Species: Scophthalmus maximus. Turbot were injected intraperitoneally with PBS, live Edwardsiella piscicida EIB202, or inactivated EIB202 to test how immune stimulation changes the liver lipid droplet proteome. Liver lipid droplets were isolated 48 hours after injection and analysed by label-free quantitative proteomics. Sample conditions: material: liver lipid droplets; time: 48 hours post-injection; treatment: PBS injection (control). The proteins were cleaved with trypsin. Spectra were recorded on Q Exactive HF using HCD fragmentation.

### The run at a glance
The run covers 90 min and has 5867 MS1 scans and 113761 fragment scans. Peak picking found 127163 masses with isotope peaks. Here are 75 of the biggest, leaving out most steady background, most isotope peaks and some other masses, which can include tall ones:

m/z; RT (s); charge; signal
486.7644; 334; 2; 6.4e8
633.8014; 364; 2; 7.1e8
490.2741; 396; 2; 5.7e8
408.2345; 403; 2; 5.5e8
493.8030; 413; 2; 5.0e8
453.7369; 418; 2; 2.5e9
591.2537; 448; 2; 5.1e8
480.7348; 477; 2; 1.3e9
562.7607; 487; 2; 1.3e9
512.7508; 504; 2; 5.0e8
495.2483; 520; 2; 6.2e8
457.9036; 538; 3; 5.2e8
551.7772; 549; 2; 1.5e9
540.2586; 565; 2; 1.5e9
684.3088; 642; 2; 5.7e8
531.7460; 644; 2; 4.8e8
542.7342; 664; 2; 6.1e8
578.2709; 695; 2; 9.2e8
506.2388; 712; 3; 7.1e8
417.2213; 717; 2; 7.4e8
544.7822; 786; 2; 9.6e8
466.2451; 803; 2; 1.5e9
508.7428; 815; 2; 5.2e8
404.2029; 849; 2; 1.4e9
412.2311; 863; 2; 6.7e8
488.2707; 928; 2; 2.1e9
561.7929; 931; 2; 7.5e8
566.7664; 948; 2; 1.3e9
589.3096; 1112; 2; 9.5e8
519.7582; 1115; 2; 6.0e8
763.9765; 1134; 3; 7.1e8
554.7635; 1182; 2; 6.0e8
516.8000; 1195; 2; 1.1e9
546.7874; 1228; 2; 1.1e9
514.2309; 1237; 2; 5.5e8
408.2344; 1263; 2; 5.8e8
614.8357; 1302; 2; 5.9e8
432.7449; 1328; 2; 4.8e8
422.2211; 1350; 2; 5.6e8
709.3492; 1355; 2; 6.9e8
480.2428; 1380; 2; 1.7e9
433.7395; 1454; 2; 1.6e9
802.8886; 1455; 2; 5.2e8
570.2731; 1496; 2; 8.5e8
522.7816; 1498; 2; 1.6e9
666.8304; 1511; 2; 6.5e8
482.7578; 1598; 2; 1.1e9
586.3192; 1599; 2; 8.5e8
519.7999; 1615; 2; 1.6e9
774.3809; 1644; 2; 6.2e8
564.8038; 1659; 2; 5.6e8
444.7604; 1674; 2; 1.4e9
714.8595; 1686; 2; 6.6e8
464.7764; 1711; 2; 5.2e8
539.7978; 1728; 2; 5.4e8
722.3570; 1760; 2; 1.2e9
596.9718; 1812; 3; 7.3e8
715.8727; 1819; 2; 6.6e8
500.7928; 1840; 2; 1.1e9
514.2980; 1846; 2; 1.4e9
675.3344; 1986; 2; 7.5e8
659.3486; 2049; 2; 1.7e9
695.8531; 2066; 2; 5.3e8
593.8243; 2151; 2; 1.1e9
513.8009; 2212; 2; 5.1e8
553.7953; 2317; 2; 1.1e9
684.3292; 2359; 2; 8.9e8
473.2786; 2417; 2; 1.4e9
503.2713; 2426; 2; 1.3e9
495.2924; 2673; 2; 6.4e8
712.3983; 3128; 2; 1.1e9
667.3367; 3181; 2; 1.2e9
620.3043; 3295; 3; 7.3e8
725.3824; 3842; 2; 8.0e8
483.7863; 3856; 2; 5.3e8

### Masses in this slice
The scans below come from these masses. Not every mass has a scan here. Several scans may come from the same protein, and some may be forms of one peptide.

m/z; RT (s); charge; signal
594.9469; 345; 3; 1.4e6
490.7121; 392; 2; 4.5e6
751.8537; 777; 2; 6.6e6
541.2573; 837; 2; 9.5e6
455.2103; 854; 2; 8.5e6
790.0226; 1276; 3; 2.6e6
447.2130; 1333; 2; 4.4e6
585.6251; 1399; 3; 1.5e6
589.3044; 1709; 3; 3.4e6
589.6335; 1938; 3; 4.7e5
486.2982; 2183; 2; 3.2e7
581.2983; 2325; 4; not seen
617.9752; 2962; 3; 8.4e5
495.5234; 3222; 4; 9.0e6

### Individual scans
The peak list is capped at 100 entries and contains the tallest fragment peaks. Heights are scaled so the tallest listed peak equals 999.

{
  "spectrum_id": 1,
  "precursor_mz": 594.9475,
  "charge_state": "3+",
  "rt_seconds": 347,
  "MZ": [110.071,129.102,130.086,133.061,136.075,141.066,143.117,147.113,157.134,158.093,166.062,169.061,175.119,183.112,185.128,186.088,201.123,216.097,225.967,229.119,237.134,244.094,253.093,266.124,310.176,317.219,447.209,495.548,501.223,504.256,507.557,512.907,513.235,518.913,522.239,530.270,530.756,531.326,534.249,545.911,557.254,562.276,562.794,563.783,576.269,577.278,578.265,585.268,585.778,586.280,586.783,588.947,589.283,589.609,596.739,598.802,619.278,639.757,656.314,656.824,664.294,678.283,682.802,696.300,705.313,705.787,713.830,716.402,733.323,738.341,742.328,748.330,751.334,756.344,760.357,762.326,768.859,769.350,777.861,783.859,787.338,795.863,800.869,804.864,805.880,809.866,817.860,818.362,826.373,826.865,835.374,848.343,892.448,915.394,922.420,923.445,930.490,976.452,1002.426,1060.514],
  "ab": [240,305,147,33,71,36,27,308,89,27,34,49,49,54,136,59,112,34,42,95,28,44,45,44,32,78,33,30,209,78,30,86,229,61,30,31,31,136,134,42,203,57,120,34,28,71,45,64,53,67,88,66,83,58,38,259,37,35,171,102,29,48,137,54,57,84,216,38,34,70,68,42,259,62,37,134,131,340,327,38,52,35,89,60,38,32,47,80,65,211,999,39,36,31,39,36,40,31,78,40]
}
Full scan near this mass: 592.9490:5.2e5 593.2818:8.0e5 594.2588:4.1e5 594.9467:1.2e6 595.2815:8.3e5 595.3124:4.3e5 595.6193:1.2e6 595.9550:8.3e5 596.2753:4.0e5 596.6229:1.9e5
Peak annotations: y1 +K (147.11); y3 +GL (317.22); y6 +RNE (716.40); y8 +VD (930.49); y9++ +E (530.27); y10++ +H (598.80); y11++ +D (656.31); y12++ +D (713.83); y13++ +Q (777.86); y14++ +D (835.37); y14+++ (557.25); b2 +ID (229.12); b13++ (762.33); y1-H2O (129.10); y1-NH3 (130.09); y12-NH3++ (705.31); y13-H2O++ (768.86); y13-NH3++ (769.35); y14-H2O++ (826.37); y14-NH3++ (826.87); b14-H2O++ (809.87); a2 (201.12); precursor-H2O+++ (588.95); int. DQ-CO (216.10); int. DQ (244.09); int. DH (253.09); immonium H (110.07); precursor-H2O+++ M+1 (589.28)
Top hit: IDQDDHEVDRNEGLK (confidence 99%)
Probable co-eluting peptide: LAVHDINEHHDHGYK, 3+, precursor 595.62. Ions: b2 (185.13); y2 (310.18); y4 (504.26); y5 (619.28); y6 (756.34); b8 (892.45)

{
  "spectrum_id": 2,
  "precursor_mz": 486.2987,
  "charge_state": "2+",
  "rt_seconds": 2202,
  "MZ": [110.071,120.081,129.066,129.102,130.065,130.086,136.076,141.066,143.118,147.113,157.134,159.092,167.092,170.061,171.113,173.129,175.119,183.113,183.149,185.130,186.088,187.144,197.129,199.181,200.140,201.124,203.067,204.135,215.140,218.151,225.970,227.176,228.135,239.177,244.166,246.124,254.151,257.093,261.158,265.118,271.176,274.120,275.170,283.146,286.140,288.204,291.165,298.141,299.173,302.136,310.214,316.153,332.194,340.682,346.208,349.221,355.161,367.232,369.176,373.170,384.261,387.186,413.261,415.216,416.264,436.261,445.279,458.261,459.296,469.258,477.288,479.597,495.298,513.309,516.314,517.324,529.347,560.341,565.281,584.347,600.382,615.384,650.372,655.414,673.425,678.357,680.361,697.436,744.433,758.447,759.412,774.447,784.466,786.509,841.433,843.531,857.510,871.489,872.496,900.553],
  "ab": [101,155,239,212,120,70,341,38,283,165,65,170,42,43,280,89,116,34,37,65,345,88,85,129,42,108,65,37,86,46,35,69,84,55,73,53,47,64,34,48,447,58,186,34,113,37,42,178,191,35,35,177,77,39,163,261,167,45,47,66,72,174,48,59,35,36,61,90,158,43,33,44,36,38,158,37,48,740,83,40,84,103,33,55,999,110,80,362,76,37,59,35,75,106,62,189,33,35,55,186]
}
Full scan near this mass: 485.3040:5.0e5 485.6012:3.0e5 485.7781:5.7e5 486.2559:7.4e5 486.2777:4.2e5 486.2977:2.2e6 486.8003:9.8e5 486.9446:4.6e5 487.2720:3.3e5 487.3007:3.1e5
Peak annotations: y1 +K (147.11); y2 +A (218.15); y3 +G (275.17); y4 +A (346.21); y5 +L (459.30); y6 +T (560.34); y7 +L (673.43); y8 +L (786.51); y9 +G (843.53); y10 +G (900.55); b2 +AG (129.07); b3 +G (186.09); b4 +L (299.17); b6 +LT (513.31); y1-H2O (129.10); y1-NH3 (130.09); y2-H2O (200.14); y2-NH3 (201.12); y7-H2O (655.41); y9-H2O++ (413.26); b6-H2O (495.30); a4 (271.18); precursor-H2O++ (477.29); int. GGL (228.14)
Top hit: AGGLLTLAGAK (confidence 99%)

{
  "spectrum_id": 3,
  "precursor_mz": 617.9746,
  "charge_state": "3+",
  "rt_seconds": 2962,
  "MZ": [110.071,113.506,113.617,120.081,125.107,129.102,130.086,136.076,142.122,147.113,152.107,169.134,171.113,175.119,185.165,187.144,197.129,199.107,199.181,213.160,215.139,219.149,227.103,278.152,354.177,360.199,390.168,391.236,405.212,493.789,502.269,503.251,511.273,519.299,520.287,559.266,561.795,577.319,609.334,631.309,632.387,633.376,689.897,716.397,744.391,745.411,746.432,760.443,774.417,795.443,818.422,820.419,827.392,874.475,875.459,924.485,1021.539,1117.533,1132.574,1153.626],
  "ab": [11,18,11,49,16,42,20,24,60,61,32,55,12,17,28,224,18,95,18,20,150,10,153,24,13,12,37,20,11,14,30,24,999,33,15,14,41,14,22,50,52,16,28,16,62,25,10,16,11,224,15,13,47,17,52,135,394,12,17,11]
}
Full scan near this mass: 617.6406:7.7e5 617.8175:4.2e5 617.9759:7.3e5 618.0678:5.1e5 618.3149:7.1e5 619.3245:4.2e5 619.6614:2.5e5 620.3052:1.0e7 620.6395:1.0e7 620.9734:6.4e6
Peak annotations: y1 +K (147.11); y2 +M (278.15); y3 +L (391.24); y4 +Q (519.30); y6 +QV (746.43); y1-H2O (129.10); y1-NH3 (130.09); y4-NH3 (502.27); y10-NH3 (1153.63); immonium H (110.07); immonium F (120.08)
Top hit: FGQSTC[+57.0215]SSHLQVQLMK at M+1 (confidence 75%)

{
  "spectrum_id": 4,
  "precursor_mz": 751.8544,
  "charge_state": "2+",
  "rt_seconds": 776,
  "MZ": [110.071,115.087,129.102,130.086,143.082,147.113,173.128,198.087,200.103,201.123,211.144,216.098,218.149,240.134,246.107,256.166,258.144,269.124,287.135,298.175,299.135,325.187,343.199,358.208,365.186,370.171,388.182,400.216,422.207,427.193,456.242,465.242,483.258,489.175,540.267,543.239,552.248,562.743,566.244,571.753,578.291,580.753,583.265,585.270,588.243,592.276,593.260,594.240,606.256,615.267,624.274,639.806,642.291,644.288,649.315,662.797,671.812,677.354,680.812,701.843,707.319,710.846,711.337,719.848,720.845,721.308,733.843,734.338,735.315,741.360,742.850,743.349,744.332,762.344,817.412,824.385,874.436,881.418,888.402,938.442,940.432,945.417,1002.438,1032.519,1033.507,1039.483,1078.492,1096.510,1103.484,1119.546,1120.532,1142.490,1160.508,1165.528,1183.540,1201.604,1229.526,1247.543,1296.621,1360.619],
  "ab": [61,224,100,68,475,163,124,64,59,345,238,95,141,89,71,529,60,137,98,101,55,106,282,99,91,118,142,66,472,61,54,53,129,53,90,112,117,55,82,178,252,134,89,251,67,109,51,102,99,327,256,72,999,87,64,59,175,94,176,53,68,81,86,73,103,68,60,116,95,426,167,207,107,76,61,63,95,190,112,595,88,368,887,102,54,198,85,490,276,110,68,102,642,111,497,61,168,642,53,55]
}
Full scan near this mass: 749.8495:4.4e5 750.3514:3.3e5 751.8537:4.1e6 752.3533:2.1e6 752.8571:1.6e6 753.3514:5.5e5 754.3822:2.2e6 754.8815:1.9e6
Peak annotations: y1 +K (147.11); y2 +A (218.15); y3 +M[+15.9949] (365.19); y4 +G (422.21); y5 +Y (585.27); y6 +G (642.29); y7 +V (741.36); y8 +M[+15.9949] (888.40); y9 +G (945.42); y10 +G (1002.44); y11 +T (1103.48); y11++ (552.25); y12 +G (1160.51); y12++ (580.75); y13 +S (1247.54); y13++ (624.27); y14 +L (1360.62); y14++ (680.81); b2 +AA (143.08); b3 +L (256.17); b4 +S (343.20); b5 +G (400.22); b9 (762.34); y1-H2O (129.10); y1-NH3 (130.09); y2-NH3 (201.12); y4-CH4SO (358.21); y6-CH4SO (578.29); y9-CH4SO (881.42); y10-CH4SO (938.44); y11-CH4SO (1039.48); y11-H2O++ (543.24); y12-CH4SO (1096.51); y12-H2O (1142.49); y12-H2O++ (571.75); y13-CH4SO (1183.54); y13-H2O (1229.53); y13-CH4SO++ (592.28); y13-H2O++ (615.27); y14-CH4SO (1296.62); y14-H2O++ (671.81); b4-H2O (325.19); b6-H2O (483.26); b9-H2O (744.33); a2 (115.09); precursor-H2O++ (742.85); int. GTG-H2O (198.09); int. GTG (216.10); int. LSG-H2O (240.13); int. SGT (246.11); int. LSG (258.14); precursor-H2O++ M+1 (743.35)
Top hit: AALSGTGGM[+15.9949]VGYGM[+15.9949]AK (confidence 99%)

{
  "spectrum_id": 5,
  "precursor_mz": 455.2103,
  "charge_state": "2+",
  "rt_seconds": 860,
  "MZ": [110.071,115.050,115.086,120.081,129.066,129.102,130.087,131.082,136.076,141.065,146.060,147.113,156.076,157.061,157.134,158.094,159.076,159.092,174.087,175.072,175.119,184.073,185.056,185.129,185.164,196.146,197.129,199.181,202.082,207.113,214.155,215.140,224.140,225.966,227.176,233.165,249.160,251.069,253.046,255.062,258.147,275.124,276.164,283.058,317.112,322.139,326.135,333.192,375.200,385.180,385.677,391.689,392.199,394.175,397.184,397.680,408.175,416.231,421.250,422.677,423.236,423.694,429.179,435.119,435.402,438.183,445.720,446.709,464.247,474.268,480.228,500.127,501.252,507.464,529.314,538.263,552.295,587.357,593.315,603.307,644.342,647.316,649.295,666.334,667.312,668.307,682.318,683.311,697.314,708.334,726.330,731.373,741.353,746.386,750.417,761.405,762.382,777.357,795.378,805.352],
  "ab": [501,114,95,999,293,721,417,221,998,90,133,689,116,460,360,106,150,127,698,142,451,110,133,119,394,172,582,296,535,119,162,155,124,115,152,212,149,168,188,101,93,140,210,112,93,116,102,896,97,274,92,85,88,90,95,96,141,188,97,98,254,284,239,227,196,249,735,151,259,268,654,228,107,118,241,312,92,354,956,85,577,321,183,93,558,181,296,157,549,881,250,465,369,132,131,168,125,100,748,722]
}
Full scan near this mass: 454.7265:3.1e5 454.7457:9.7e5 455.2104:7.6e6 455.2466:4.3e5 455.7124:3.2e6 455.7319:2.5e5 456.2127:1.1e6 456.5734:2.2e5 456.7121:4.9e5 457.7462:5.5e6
Peak annotations: y1 +K (147.11); y2 +W (333.19); y3 +M[+15.9949] (480.23); y4 +L (593.32); y5 +D (708.33); y6 +S (795.38); b2 +NS (202.08); b3 +D (317.11); y1-H2O (129.10); y1-NH3 (130.09); y3-CH4SO (416.23); y4-CH4SO (529.31); y5-CH4SO (644.34); y6-CH4SO (731.37); y6-H2O (777.36); b2-H2O (184.07); b2-NH3 (185.06); a2 (174.09); immonium W (159.09)
Top hit: NSDLM[+15.9949]WK (confidence 99%)

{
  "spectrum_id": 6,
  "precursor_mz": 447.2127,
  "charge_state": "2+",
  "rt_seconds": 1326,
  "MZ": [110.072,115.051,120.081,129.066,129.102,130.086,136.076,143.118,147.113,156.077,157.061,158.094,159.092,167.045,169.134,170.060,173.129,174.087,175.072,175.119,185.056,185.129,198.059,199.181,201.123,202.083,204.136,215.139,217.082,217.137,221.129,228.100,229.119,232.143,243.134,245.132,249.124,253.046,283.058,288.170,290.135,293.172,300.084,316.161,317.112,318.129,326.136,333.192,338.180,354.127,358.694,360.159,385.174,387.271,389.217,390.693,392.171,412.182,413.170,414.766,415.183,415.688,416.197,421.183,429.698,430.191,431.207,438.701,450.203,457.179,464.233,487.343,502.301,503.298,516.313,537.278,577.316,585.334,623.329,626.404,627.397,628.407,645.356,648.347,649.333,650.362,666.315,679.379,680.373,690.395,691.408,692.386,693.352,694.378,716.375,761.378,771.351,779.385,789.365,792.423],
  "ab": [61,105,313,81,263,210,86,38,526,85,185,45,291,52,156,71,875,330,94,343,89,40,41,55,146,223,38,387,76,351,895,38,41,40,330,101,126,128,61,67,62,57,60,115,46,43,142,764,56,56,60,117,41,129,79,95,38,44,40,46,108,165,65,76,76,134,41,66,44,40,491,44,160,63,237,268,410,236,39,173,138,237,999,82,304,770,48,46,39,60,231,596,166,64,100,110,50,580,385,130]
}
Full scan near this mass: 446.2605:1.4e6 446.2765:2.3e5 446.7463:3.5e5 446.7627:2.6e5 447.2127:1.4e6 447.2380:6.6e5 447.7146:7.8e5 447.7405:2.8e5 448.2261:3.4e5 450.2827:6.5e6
Relative to scan 5, this peptide measures about 16.00 Da lighter. Recurring here: that scan's b2, b3, y1 and y2. Shifted by that mass: that scan's y3 to 464.23, y4 to 577.32.
Peak annotations: y1 +K (147.11); y2 +W (333.19); y3 +M (464.23); y4 +L (577.32); b2 +NS (202.08); b3 +D (317.11); b4 +L (430.19); y1-H2O (129.10); y1-NH3 (130.09); b2-NH3 (185.06); b3-NH3 (300.08); b4-H2O (412.18); b4-NH3 (413.17); a2 (174.09); precursor-NH3++ (438.70); int. DLM (360.16); immonium W (159.09)
Top hit: NSDLMWK (confidence 99%)

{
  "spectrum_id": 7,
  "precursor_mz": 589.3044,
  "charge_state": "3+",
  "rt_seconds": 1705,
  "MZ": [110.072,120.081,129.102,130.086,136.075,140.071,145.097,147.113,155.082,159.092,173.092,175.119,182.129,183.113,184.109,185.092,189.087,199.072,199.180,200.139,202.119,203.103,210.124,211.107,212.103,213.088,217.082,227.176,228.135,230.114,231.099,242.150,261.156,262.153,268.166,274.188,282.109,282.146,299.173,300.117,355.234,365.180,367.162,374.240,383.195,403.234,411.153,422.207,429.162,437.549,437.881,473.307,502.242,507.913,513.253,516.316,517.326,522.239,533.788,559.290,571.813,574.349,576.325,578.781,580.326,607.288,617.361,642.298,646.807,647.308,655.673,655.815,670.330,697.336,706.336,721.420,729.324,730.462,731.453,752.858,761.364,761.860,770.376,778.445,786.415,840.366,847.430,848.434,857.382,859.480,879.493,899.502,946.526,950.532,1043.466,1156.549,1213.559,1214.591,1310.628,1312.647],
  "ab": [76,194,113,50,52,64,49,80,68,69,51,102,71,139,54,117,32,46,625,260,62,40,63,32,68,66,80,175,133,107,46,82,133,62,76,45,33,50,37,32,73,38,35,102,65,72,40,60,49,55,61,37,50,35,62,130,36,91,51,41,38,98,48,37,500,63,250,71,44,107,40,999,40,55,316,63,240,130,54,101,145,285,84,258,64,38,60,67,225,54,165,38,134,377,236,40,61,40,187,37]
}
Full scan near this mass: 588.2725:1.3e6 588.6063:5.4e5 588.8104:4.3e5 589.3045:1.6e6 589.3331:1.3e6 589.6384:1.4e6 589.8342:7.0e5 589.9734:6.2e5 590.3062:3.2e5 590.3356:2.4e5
Peak annotations: y1 +R (175.12); y2 +S (262.15); y4 +NH (513.25); y5 +E (642.30); y6 +S (729.32); y7 +Q (857.38); y8 +W (1043.47); y8++ (522.24); y9 +L (1156.55); y9++ (578.78); y10 +G (1213.56); y10++ (607.29); y11 +P (1310.63); y11++ (655.82); y12++ +T (706.34); y13++ +Q (770.38); b2 +II (227.18); b3 +Q (355.23); y7-NH3 (840.37); y11-H2O++ (646.81); y11-NH3++ (647.31); y12-H2O++ (697.34); y13-H2O++ (761.36); y13-NH3++ (761.86); a2 (199.18); int. PG (155.08); int. SE-CO (189.09); int. SE-H2O (199.07); int. QT-CO (202.12); int. QT-H2O (212.10); int. SE (217.08); int. QT (230.11); int. IQ (242.15); int. PGL (268.17); immonium H (110.07); immonium W (159.09)
Top hit: IIQTPGLWQSENHSR (confidence 99%)
Probable co-eluting peptide: QVATGFTVINK, 2+, precursor 589.33. Ions: y1 (147.11); b2 (228.14); y2 (261.16); b3 (299.17); y3 (374.24); y4 (473.31); y6 (721.42); y7 (778.45); y8 (879.49); y9 (950.53)

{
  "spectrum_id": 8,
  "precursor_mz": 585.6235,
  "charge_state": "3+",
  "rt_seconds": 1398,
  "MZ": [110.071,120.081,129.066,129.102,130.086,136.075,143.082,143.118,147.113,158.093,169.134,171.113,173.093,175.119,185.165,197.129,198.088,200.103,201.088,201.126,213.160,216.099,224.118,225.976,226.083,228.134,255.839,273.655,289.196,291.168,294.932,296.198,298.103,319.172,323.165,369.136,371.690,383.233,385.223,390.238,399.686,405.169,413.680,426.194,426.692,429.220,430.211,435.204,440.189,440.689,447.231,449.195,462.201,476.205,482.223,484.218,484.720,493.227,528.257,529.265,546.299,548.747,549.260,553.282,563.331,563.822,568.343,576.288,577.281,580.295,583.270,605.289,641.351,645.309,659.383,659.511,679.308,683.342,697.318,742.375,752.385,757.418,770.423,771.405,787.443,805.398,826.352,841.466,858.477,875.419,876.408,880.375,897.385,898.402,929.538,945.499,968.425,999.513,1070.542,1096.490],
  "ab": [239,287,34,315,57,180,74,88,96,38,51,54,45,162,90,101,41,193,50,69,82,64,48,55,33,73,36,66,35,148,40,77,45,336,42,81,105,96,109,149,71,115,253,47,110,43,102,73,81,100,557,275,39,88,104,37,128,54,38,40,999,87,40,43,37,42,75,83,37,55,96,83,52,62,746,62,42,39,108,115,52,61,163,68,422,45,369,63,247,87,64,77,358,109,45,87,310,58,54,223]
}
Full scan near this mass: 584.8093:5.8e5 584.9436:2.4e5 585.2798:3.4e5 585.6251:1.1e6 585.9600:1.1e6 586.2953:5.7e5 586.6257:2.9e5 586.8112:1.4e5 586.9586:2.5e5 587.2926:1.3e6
Peak annotations: y1 +R (175.12); y3 +GS (319.17); y4 +Q (447.23); y4++ (224.12); y5 +V (546.30); y5++ (273.66); y6 +L (659.38); y7 +Q (787.44); y8 +A (858.48); b3 +AC[+57.0215]H (369.14); b4 +L (482.22); b5 +T (583.27); b6 +N (697.32); b7 +E (826.35); b7++ (413.68); b8 +A (897.39); b8++ (449.20); b9 +A (968.43); b9++ (484.72); b10 +Q (1096.49); b10++ (548.75); b11++ +L (605.29); y1-NH3 (158.09); y4-H2O (429.22); y4-NH3 (430.21); y5-NH3 (529.27); y7-NH3 (770.42); y7-H2O++ (385.22); y8-NH3 (841.47); b6-H2O (679.31); b7-NH3++ (405.17); b8-NH3 (880.38); b8-H2O++ (440.19); b8-NH3++ (440.69); b9-NH3++ (476.21); int. AA (143.08); int. EA-CO (173.09); int. LV-CO (185.17); int. TN-H2O (198.09); int. AQ (200.10); int. EA (201.09); int. LV (213.16); int. TN (216.10); int. VQ (228.13); immonium H (110.07)
Top hit: AC[+57.0215]HLTNEAAQLVQGSR (confidence 99%)

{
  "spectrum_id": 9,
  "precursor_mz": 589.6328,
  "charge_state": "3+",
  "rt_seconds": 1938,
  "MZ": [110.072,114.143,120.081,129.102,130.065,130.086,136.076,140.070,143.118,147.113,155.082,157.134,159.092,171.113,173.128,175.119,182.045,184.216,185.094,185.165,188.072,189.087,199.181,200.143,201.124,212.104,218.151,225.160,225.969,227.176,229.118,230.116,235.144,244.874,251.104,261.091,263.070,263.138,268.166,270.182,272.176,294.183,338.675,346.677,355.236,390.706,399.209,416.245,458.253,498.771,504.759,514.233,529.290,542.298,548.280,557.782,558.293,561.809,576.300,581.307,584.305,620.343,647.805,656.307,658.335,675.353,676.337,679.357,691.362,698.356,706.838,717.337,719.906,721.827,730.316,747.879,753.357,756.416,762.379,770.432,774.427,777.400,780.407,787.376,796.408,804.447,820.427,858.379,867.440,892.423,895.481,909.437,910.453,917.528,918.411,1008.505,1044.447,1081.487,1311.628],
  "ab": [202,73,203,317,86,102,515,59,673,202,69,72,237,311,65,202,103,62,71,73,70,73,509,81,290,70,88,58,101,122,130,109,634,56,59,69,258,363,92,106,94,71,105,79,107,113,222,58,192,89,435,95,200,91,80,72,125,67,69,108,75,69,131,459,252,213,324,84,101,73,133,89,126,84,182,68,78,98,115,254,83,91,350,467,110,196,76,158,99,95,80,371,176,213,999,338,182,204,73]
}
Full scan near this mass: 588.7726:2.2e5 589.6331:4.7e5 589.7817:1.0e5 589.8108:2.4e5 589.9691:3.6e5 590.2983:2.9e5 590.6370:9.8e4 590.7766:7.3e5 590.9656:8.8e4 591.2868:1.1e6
Compared with scan 7, the neutral mass is about 0.99 Da heavier. Recurring here: scan 7's b2, b3 and y1. Moved by the same mass: scan 7's y4 to 514.23, y6 to 730.32, y7 to 858.38, y8 to 1044.45, y11 to 1311.63.
Peak annotations: y1 +R (175.12); y3 +HS (399.21); y4 +N[+0.9840] (514.23); y6 +SE (730.32); y7 +Q (858.38); y8 +W (1044.45); y11 +PGL (1311.63); y11++ (656.31); y12++ +T (706.84); b2 +II (227.18); b3 +Q (355.24); y11-NH3++ (647.81); a2 (199.18); immonium H (110.07); immonium W (159.09)
Top hit: IIQTPGLWQSEN[+0.9840]HSR (confidence 98%)

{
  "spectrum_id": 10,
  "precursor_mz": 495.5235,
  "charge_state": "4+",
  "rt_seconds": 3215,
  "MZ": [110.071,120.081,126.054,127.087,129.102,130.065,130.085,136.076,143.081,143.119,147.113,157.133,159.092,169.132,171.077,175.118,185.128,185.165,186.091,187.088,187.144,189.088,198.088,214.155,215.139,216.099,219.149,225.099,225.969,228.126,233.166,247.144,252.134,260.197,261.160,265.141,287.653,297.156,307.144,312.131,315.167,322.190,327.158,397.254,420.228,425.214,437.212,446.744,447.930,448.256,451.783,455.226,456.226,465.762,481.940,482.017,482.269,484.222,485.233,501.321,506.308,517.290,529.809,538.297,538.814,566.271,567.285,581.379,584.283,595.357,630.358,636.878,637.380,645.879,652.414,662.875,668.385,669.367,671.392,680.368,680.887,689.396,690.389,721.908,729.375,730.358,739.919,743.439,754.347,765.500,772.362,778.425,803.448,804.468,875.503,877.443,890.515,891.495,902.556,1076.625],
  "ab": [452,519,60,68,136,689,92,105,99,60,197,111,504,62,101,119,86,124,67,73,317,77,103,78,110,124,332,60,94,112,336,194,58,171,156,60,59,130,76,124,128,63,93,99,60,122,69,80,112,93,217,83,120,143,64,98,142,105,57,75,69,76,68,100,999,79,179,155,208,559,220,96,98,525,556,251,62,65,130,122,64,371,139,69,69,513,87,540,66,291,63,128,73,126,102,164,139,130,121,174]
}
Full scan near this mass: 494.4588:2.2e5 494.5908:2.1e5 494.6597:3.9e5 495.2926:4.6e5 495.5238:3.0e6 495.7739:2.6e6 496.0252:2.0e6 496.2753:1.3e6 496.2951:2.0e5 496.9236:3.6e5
Peak annotations: y1 +K (147.11); y2 +L (260.20); y3 +H (397.25); y5 +AL (581.38); y6 +A (652.41); y7 +L (765.50); y8 +H (902.56); y8++ (451.78); y10 +SS (1076.63); y10++ (538.81); y11++ +I (595.36); y12++ +T (645.88); y13++ +S (689.40); y14++ +T (739.92); b2 +QS (216.10); b3 +V (315.17); y1-H2O (129.10); y1-NH3 (130.09); y10-H2O++ (529.81); y12-H2O++ (636.88); y13-NH3++ (680.89); b2-H2O (198.09); b3-H2O (297.16); b4-NH3 (484.22); b5-H2O (584.28); b7-H2O (772.36); int. AA (143.08); int. LA-CO (157.13); int. TS-H2O (171.08); int. LA (185.13); int. TI-CO (187.14); int. TS (189.09); int. TI (215.14); int. SH (225.10); int. SSH (312.13); int. HLA (322.19); int. ISSH (425.21); immonium H (110.07); immonium W (159.09); y12-H2O++ M+1 (637.38)
Top hit: QSVWTSTISSHLAALHLK (confidence 99%)

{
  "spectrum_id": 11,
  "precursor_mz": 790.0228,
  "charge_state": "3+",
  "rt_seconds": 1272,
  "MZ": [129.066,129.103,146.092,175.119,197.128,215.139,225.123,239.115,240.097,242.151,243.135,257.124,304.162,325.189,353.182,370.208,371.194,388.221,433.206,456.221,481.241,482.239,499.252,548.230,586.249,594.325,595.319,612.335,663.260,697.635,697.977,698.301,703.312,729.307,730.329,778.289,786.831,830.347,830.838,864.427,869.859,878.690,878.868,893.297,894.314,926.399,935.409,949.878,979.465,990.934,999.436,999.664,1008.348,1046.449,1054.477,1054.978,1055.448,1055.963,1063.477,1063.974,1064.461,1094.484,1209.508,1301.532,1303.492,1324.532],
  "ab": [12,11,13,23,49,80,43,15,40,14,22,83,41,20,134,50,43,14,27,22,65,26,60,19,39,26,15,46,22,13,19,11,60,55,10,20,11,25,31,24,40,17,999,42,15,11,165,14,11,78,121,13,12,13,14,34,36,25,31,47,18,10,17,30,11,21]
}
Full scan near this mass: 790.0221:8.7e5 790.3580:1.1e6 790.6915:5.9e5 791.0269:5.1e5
Peak annotations: y1 +R (175.12); y2 +E (304.16); y3 +E (433.21); y4 +D (548.23); y5 +D (663.26); y6 +D (778.29); y7 +D (893.30); y8 +D (1008.35); y11 +PPV (1301.53); y12++ +R (729.31); y13++ +D (786.83); y14++ +S (830.35); y15++ +P (878.87); y16++ +L (935.41); y17++ +Q (999.44); y18++ +Q (1063.48); b2 +EI (243.14); b3 +Q (371.19); b4 +Q (499.25); b5 +L (612.34); y15-H2O++ (869.86); y16-H2O++ (926.40); y17-NH3++ (990.93); y18-H2O++ (1054.48); b2-H2O (225.12); b3-H2O (353.18); b4-H2O (481.24); b5-H2O (594.33); b5-NH3 (595.32); a2 (215.14); int. PV (197.13); int. IQ (242.15); int. QQ (257.12); int. IQQ (370.21); int. PSDR (456.22); y18++ M+1 (1063.97)
Top hit: EIQQLPSDRPPVDDDDDEER (confidence 99%)

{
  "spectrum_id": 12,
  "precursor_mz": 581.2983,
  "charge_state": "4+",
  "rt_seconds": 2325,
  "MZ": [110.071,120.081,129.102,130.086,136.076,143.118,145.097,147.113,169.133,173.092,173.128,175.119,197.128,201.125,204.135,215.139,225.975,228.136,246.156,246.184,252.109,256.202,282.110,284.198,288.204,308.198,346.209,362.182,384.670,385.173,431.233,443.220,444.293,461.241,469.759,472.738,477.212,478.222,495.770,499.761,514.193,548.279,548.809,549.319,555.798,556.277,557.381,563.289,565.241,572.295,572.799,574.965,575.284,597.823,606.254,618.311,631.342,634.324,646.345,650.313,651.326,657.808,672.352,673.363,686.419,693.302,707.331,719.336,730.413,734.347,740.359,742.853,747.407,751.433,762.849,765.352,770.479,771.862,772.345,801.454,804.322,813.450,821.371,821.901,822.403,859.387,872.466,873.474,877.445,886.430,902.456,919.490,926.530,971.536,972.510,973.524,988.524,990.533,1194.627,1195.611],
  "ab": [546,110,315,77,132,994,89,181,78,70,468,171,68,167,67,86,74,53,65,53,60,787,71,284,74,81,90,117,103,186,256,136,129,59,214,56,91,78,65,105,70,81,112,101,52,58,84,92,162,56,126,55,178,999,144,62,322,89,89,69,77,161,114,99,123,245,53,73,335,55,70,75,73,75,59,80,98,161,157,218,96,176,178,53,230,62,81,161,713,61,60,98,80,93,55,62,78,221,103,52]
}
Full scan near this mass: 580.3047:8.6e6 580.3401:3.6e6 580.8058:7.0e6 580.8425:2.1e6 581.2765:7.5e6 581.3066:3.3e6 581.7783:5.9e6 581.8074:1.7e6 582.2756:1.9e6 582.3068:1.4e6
Peak annotations: -
Top hit: unidentified

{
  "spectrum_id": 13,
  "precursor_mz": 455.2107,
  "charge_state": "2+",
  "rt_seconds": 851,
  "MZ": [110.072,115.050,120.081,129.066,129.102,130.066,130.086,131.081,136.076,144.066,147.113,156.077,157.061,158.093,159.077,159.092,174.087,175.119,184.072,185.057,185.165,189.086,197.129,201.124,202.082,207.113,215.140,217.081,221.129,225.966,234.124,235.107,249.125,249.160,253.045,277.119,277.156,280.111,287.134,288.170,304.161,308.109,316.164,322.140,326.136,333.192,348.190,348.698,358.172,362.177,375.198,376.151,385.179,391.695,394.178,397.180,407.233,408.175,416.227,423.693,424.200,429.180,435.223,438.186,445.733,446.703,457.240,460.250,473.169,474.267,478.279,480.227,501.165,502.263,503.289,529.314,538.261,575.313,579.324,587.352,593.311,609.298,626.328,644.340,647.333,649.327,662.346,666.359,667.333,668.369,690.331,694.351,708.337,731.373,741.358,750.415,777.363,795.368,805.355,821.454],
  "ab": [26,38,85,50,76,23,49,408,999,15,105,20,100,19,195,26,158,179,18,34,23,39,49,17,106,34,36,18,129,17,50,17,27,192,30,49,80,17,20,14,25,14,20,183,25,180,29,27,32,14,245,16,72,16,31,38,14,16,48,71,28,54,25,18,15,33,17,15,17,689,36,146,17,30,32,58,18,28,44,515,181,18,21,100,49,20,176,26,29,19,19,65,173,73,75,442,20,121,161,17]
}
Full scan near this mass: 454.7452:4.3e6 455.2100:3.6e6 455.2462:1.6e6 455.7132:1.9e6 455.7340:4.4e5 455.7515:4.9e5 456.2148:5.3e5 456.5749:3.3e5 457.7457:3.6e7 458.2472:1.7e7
Same precursor as scan 5 and at about the same time. The peaks in common include that scan's b2, y1, y2, y3, y4, y5 and y6.
Peak annotations: y1 +K (147.11); y2 +W (333.19); y3 +M[+15.9949] (480.23); y4 +L (593.31); y5 +D (708.34); y6 +S (795.37); b2 +NS (202.08); y1-H2O (129.10); y1-NH3 (130.09); y2-NH3 (316.16); y3-CH4SO (416.23); y4-CH4SO (529.31); y5-CH4SO (644.34); y5-H2O (690.33); y6-CH4SO (731.37); y6-H2O (777.36); b2-H2O (184.07); b2-NH3 (185.06); a2 (174.09); immonium W (159.09)
Top hit: NSDLM[+15.9949]WK (confidence 99%)

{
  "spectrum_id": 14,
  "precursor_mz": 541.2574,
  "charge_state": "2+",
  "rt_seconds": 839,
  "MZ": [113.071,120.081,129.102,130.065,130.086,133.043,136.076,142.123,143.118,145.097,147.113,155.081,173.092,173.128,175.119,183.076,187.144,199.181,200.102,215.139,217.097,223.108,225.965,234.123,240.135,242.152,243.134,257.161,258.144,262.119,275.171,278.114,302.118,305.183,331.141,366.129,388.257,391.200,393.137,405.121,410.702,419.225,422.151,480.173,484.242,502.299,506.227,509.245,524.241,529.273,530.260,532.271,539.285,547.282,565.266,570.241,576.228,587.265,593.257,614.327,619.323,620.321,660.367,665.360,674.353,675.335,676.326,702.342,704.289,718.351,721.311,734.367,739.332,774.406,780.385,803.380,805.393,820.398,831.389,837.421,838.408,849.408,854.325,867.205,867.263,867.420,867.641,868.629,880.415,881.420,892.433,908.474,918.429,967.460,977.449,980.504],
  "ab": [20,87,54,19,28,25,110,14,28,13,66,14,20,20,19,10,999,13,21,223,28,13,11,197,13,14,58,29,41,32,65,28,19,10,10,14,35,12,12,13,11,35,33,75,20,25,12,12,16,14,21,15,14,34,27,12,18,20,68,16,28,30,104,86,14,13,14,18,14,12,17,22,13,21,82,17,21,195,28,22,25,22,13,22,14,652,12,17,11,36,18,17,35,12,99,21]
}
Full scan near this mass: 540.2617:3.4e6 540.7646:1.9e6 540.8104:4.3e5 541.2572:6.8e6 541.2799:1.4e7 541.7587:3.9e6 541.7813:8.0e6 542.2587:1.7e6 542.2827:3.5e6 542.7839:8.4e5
Peak annotations: y1 +K (147.11); y3 +AS (305.18); y4 +N (419.23); y5 +Q (547.28); y6 +L (660.37); y7 +C[+57.0215] (820.40); y7++ (410.70); y8 +F (967.46); y8++ (484.24); b2 +NF (262.12); b3 +C[+57.0215] (422.15); y1-H2O (129.10); y1-NH3 (130.09); y5-H2O (529.27); y5-NH3 (530.26); y7-NH3 (803.38); b3-NH3 (405.12); a2 (234.12); immonium F (120.08); immonium C(cam) (133.04)
Top hit: NFC[+57.0215]LQNASK (confidence 99%)

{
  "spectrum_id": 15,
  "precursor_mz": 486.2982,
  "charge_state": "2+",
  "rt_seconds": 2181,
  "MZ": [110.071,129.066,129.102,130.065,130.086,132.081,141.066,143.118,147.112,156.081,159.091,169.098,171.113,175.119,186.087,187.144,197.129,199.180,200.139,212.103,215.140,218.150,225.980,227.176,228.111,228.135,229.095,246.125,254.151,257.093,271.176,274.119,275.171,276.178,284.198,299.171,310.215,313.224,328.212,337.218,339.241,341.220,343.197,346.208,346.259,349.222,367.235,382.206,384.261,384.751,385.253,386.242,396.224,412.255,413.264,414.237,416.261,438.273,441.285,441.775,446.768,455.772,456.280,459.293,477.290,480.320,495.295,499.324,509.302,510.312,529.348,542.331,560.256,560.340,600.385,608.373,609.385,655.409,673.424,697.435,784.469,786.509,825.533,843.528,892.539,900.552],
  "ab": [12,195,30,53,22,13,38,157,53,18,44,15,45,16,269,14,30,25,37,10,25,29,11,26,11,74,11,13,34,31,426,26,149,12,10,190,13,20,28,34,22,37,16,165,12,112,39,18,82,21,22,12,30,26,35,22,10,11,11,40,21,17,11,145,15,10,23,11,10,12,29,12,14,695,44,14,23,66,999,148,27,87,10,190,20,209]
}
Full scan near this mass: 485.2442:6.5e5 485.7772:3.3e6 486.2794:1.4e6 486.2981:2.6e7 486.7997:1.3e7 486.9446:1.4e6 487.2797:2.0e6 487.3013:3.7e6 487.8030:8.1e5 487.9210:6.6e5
Same precursor as scan 2 and at about the same time. Shared peaks include scan 2's y3, y4, y5, y6, y7, y8, y9 and y10.
Peak annotations: y1 +K (147.11); y2 +A (218.15); y3 +G (275.17); y4 +A (346.21); y5 +L (459.29); y6 +T (560.34); y7 +L (673.42); y7++ (337.22); y8 +L (786.51); y9 +G (843.53); y10 +G (900.55); b2 +AG (129.07); b3 +G (186.09); b4 +L (299.17); b5 +L (412.26); y1-H2O (129.10); y1-NH3 (130.09); y2-H2O (200.14); y6-H2O (542.33); y7-H2O (655.41); y7-H2O++ (328.21); y8-H2O++ (384.75); y9-H2O++ (413.26); y10-H2O++ (441.78); b6-H2O (495.30); b7-H2O (608.37); a4 (271.18); a5 (384.26); precursor-H2O++ (477.29); int. GL-CO (143.12); int. GL (171.11); int. LT-CO (187.14); int. LT-H2O (197.13); int. LL-CO (199.18); int. LT (215.14); int. LL (227.18); int. GGL (228.14); int. GLL (284.20); int. GGLL (341.22); int. TLAG (343.20)
Top hit: AGGLLTLAGAK (confidence 99%)

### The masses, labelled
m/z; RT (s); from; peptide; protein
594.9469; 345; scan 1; IDQDDHEVDRNEGLK; small monomeric GTPase (A0A6A4TXR9)
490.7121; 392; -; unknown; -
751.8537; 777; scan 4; AALSGTGGM[+15.9949]VGYGM[+15.9949]AK; QDPR
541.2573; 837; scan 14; NFC[+57.0215]LQNASK; Guanine nucleotide-binding protein subunit gamma (A0A2U9BPW5)
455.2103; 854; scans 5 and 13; NSDLM[+15.9949]WK; QDPR
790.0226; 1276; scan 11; EIQQLPSDRPPVDDDDDEER; psen1
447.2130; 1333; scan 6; NSDLMWK; QDPR
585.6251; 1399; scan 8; AC[+57.0215]HLTNEAAQLVQGSR; KIF-binding protein (A0A6A4TA51)
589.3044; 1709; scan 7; IIQTPGLWQSENHSR; a variant or close relative of small monomeric GTPase (A0A6A4TXR9)
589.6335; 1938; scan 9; IIQTPGLWQSEN[+0.9840]HSR; a variant or close relative of small monomeric GTPase (A0A6A4TXR9)
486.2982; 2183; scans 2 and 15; AGGLLTLAGAK; QDPR
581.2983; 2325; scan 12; unknown; -
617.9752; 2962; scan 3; FGQSTC[+57.0215]SSHLQVQLMK at M+1 (uncertain); -
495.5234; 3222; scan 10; QSVWTSTISSHLAALHLK; QDPR

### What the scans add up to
- Scans 1, 7 and 9: 2 peptides of small monomeric GTPase (F2P81_000914, A0A6A4TXR9) or of its close relatives.
- Scans 2, 4, 5, 6, 10, 13 and 15: 4 peptides of Dihydropteridine reductase (QDPR, A0A8D3E206). These scans cover residues 158-209 of its 325 residues.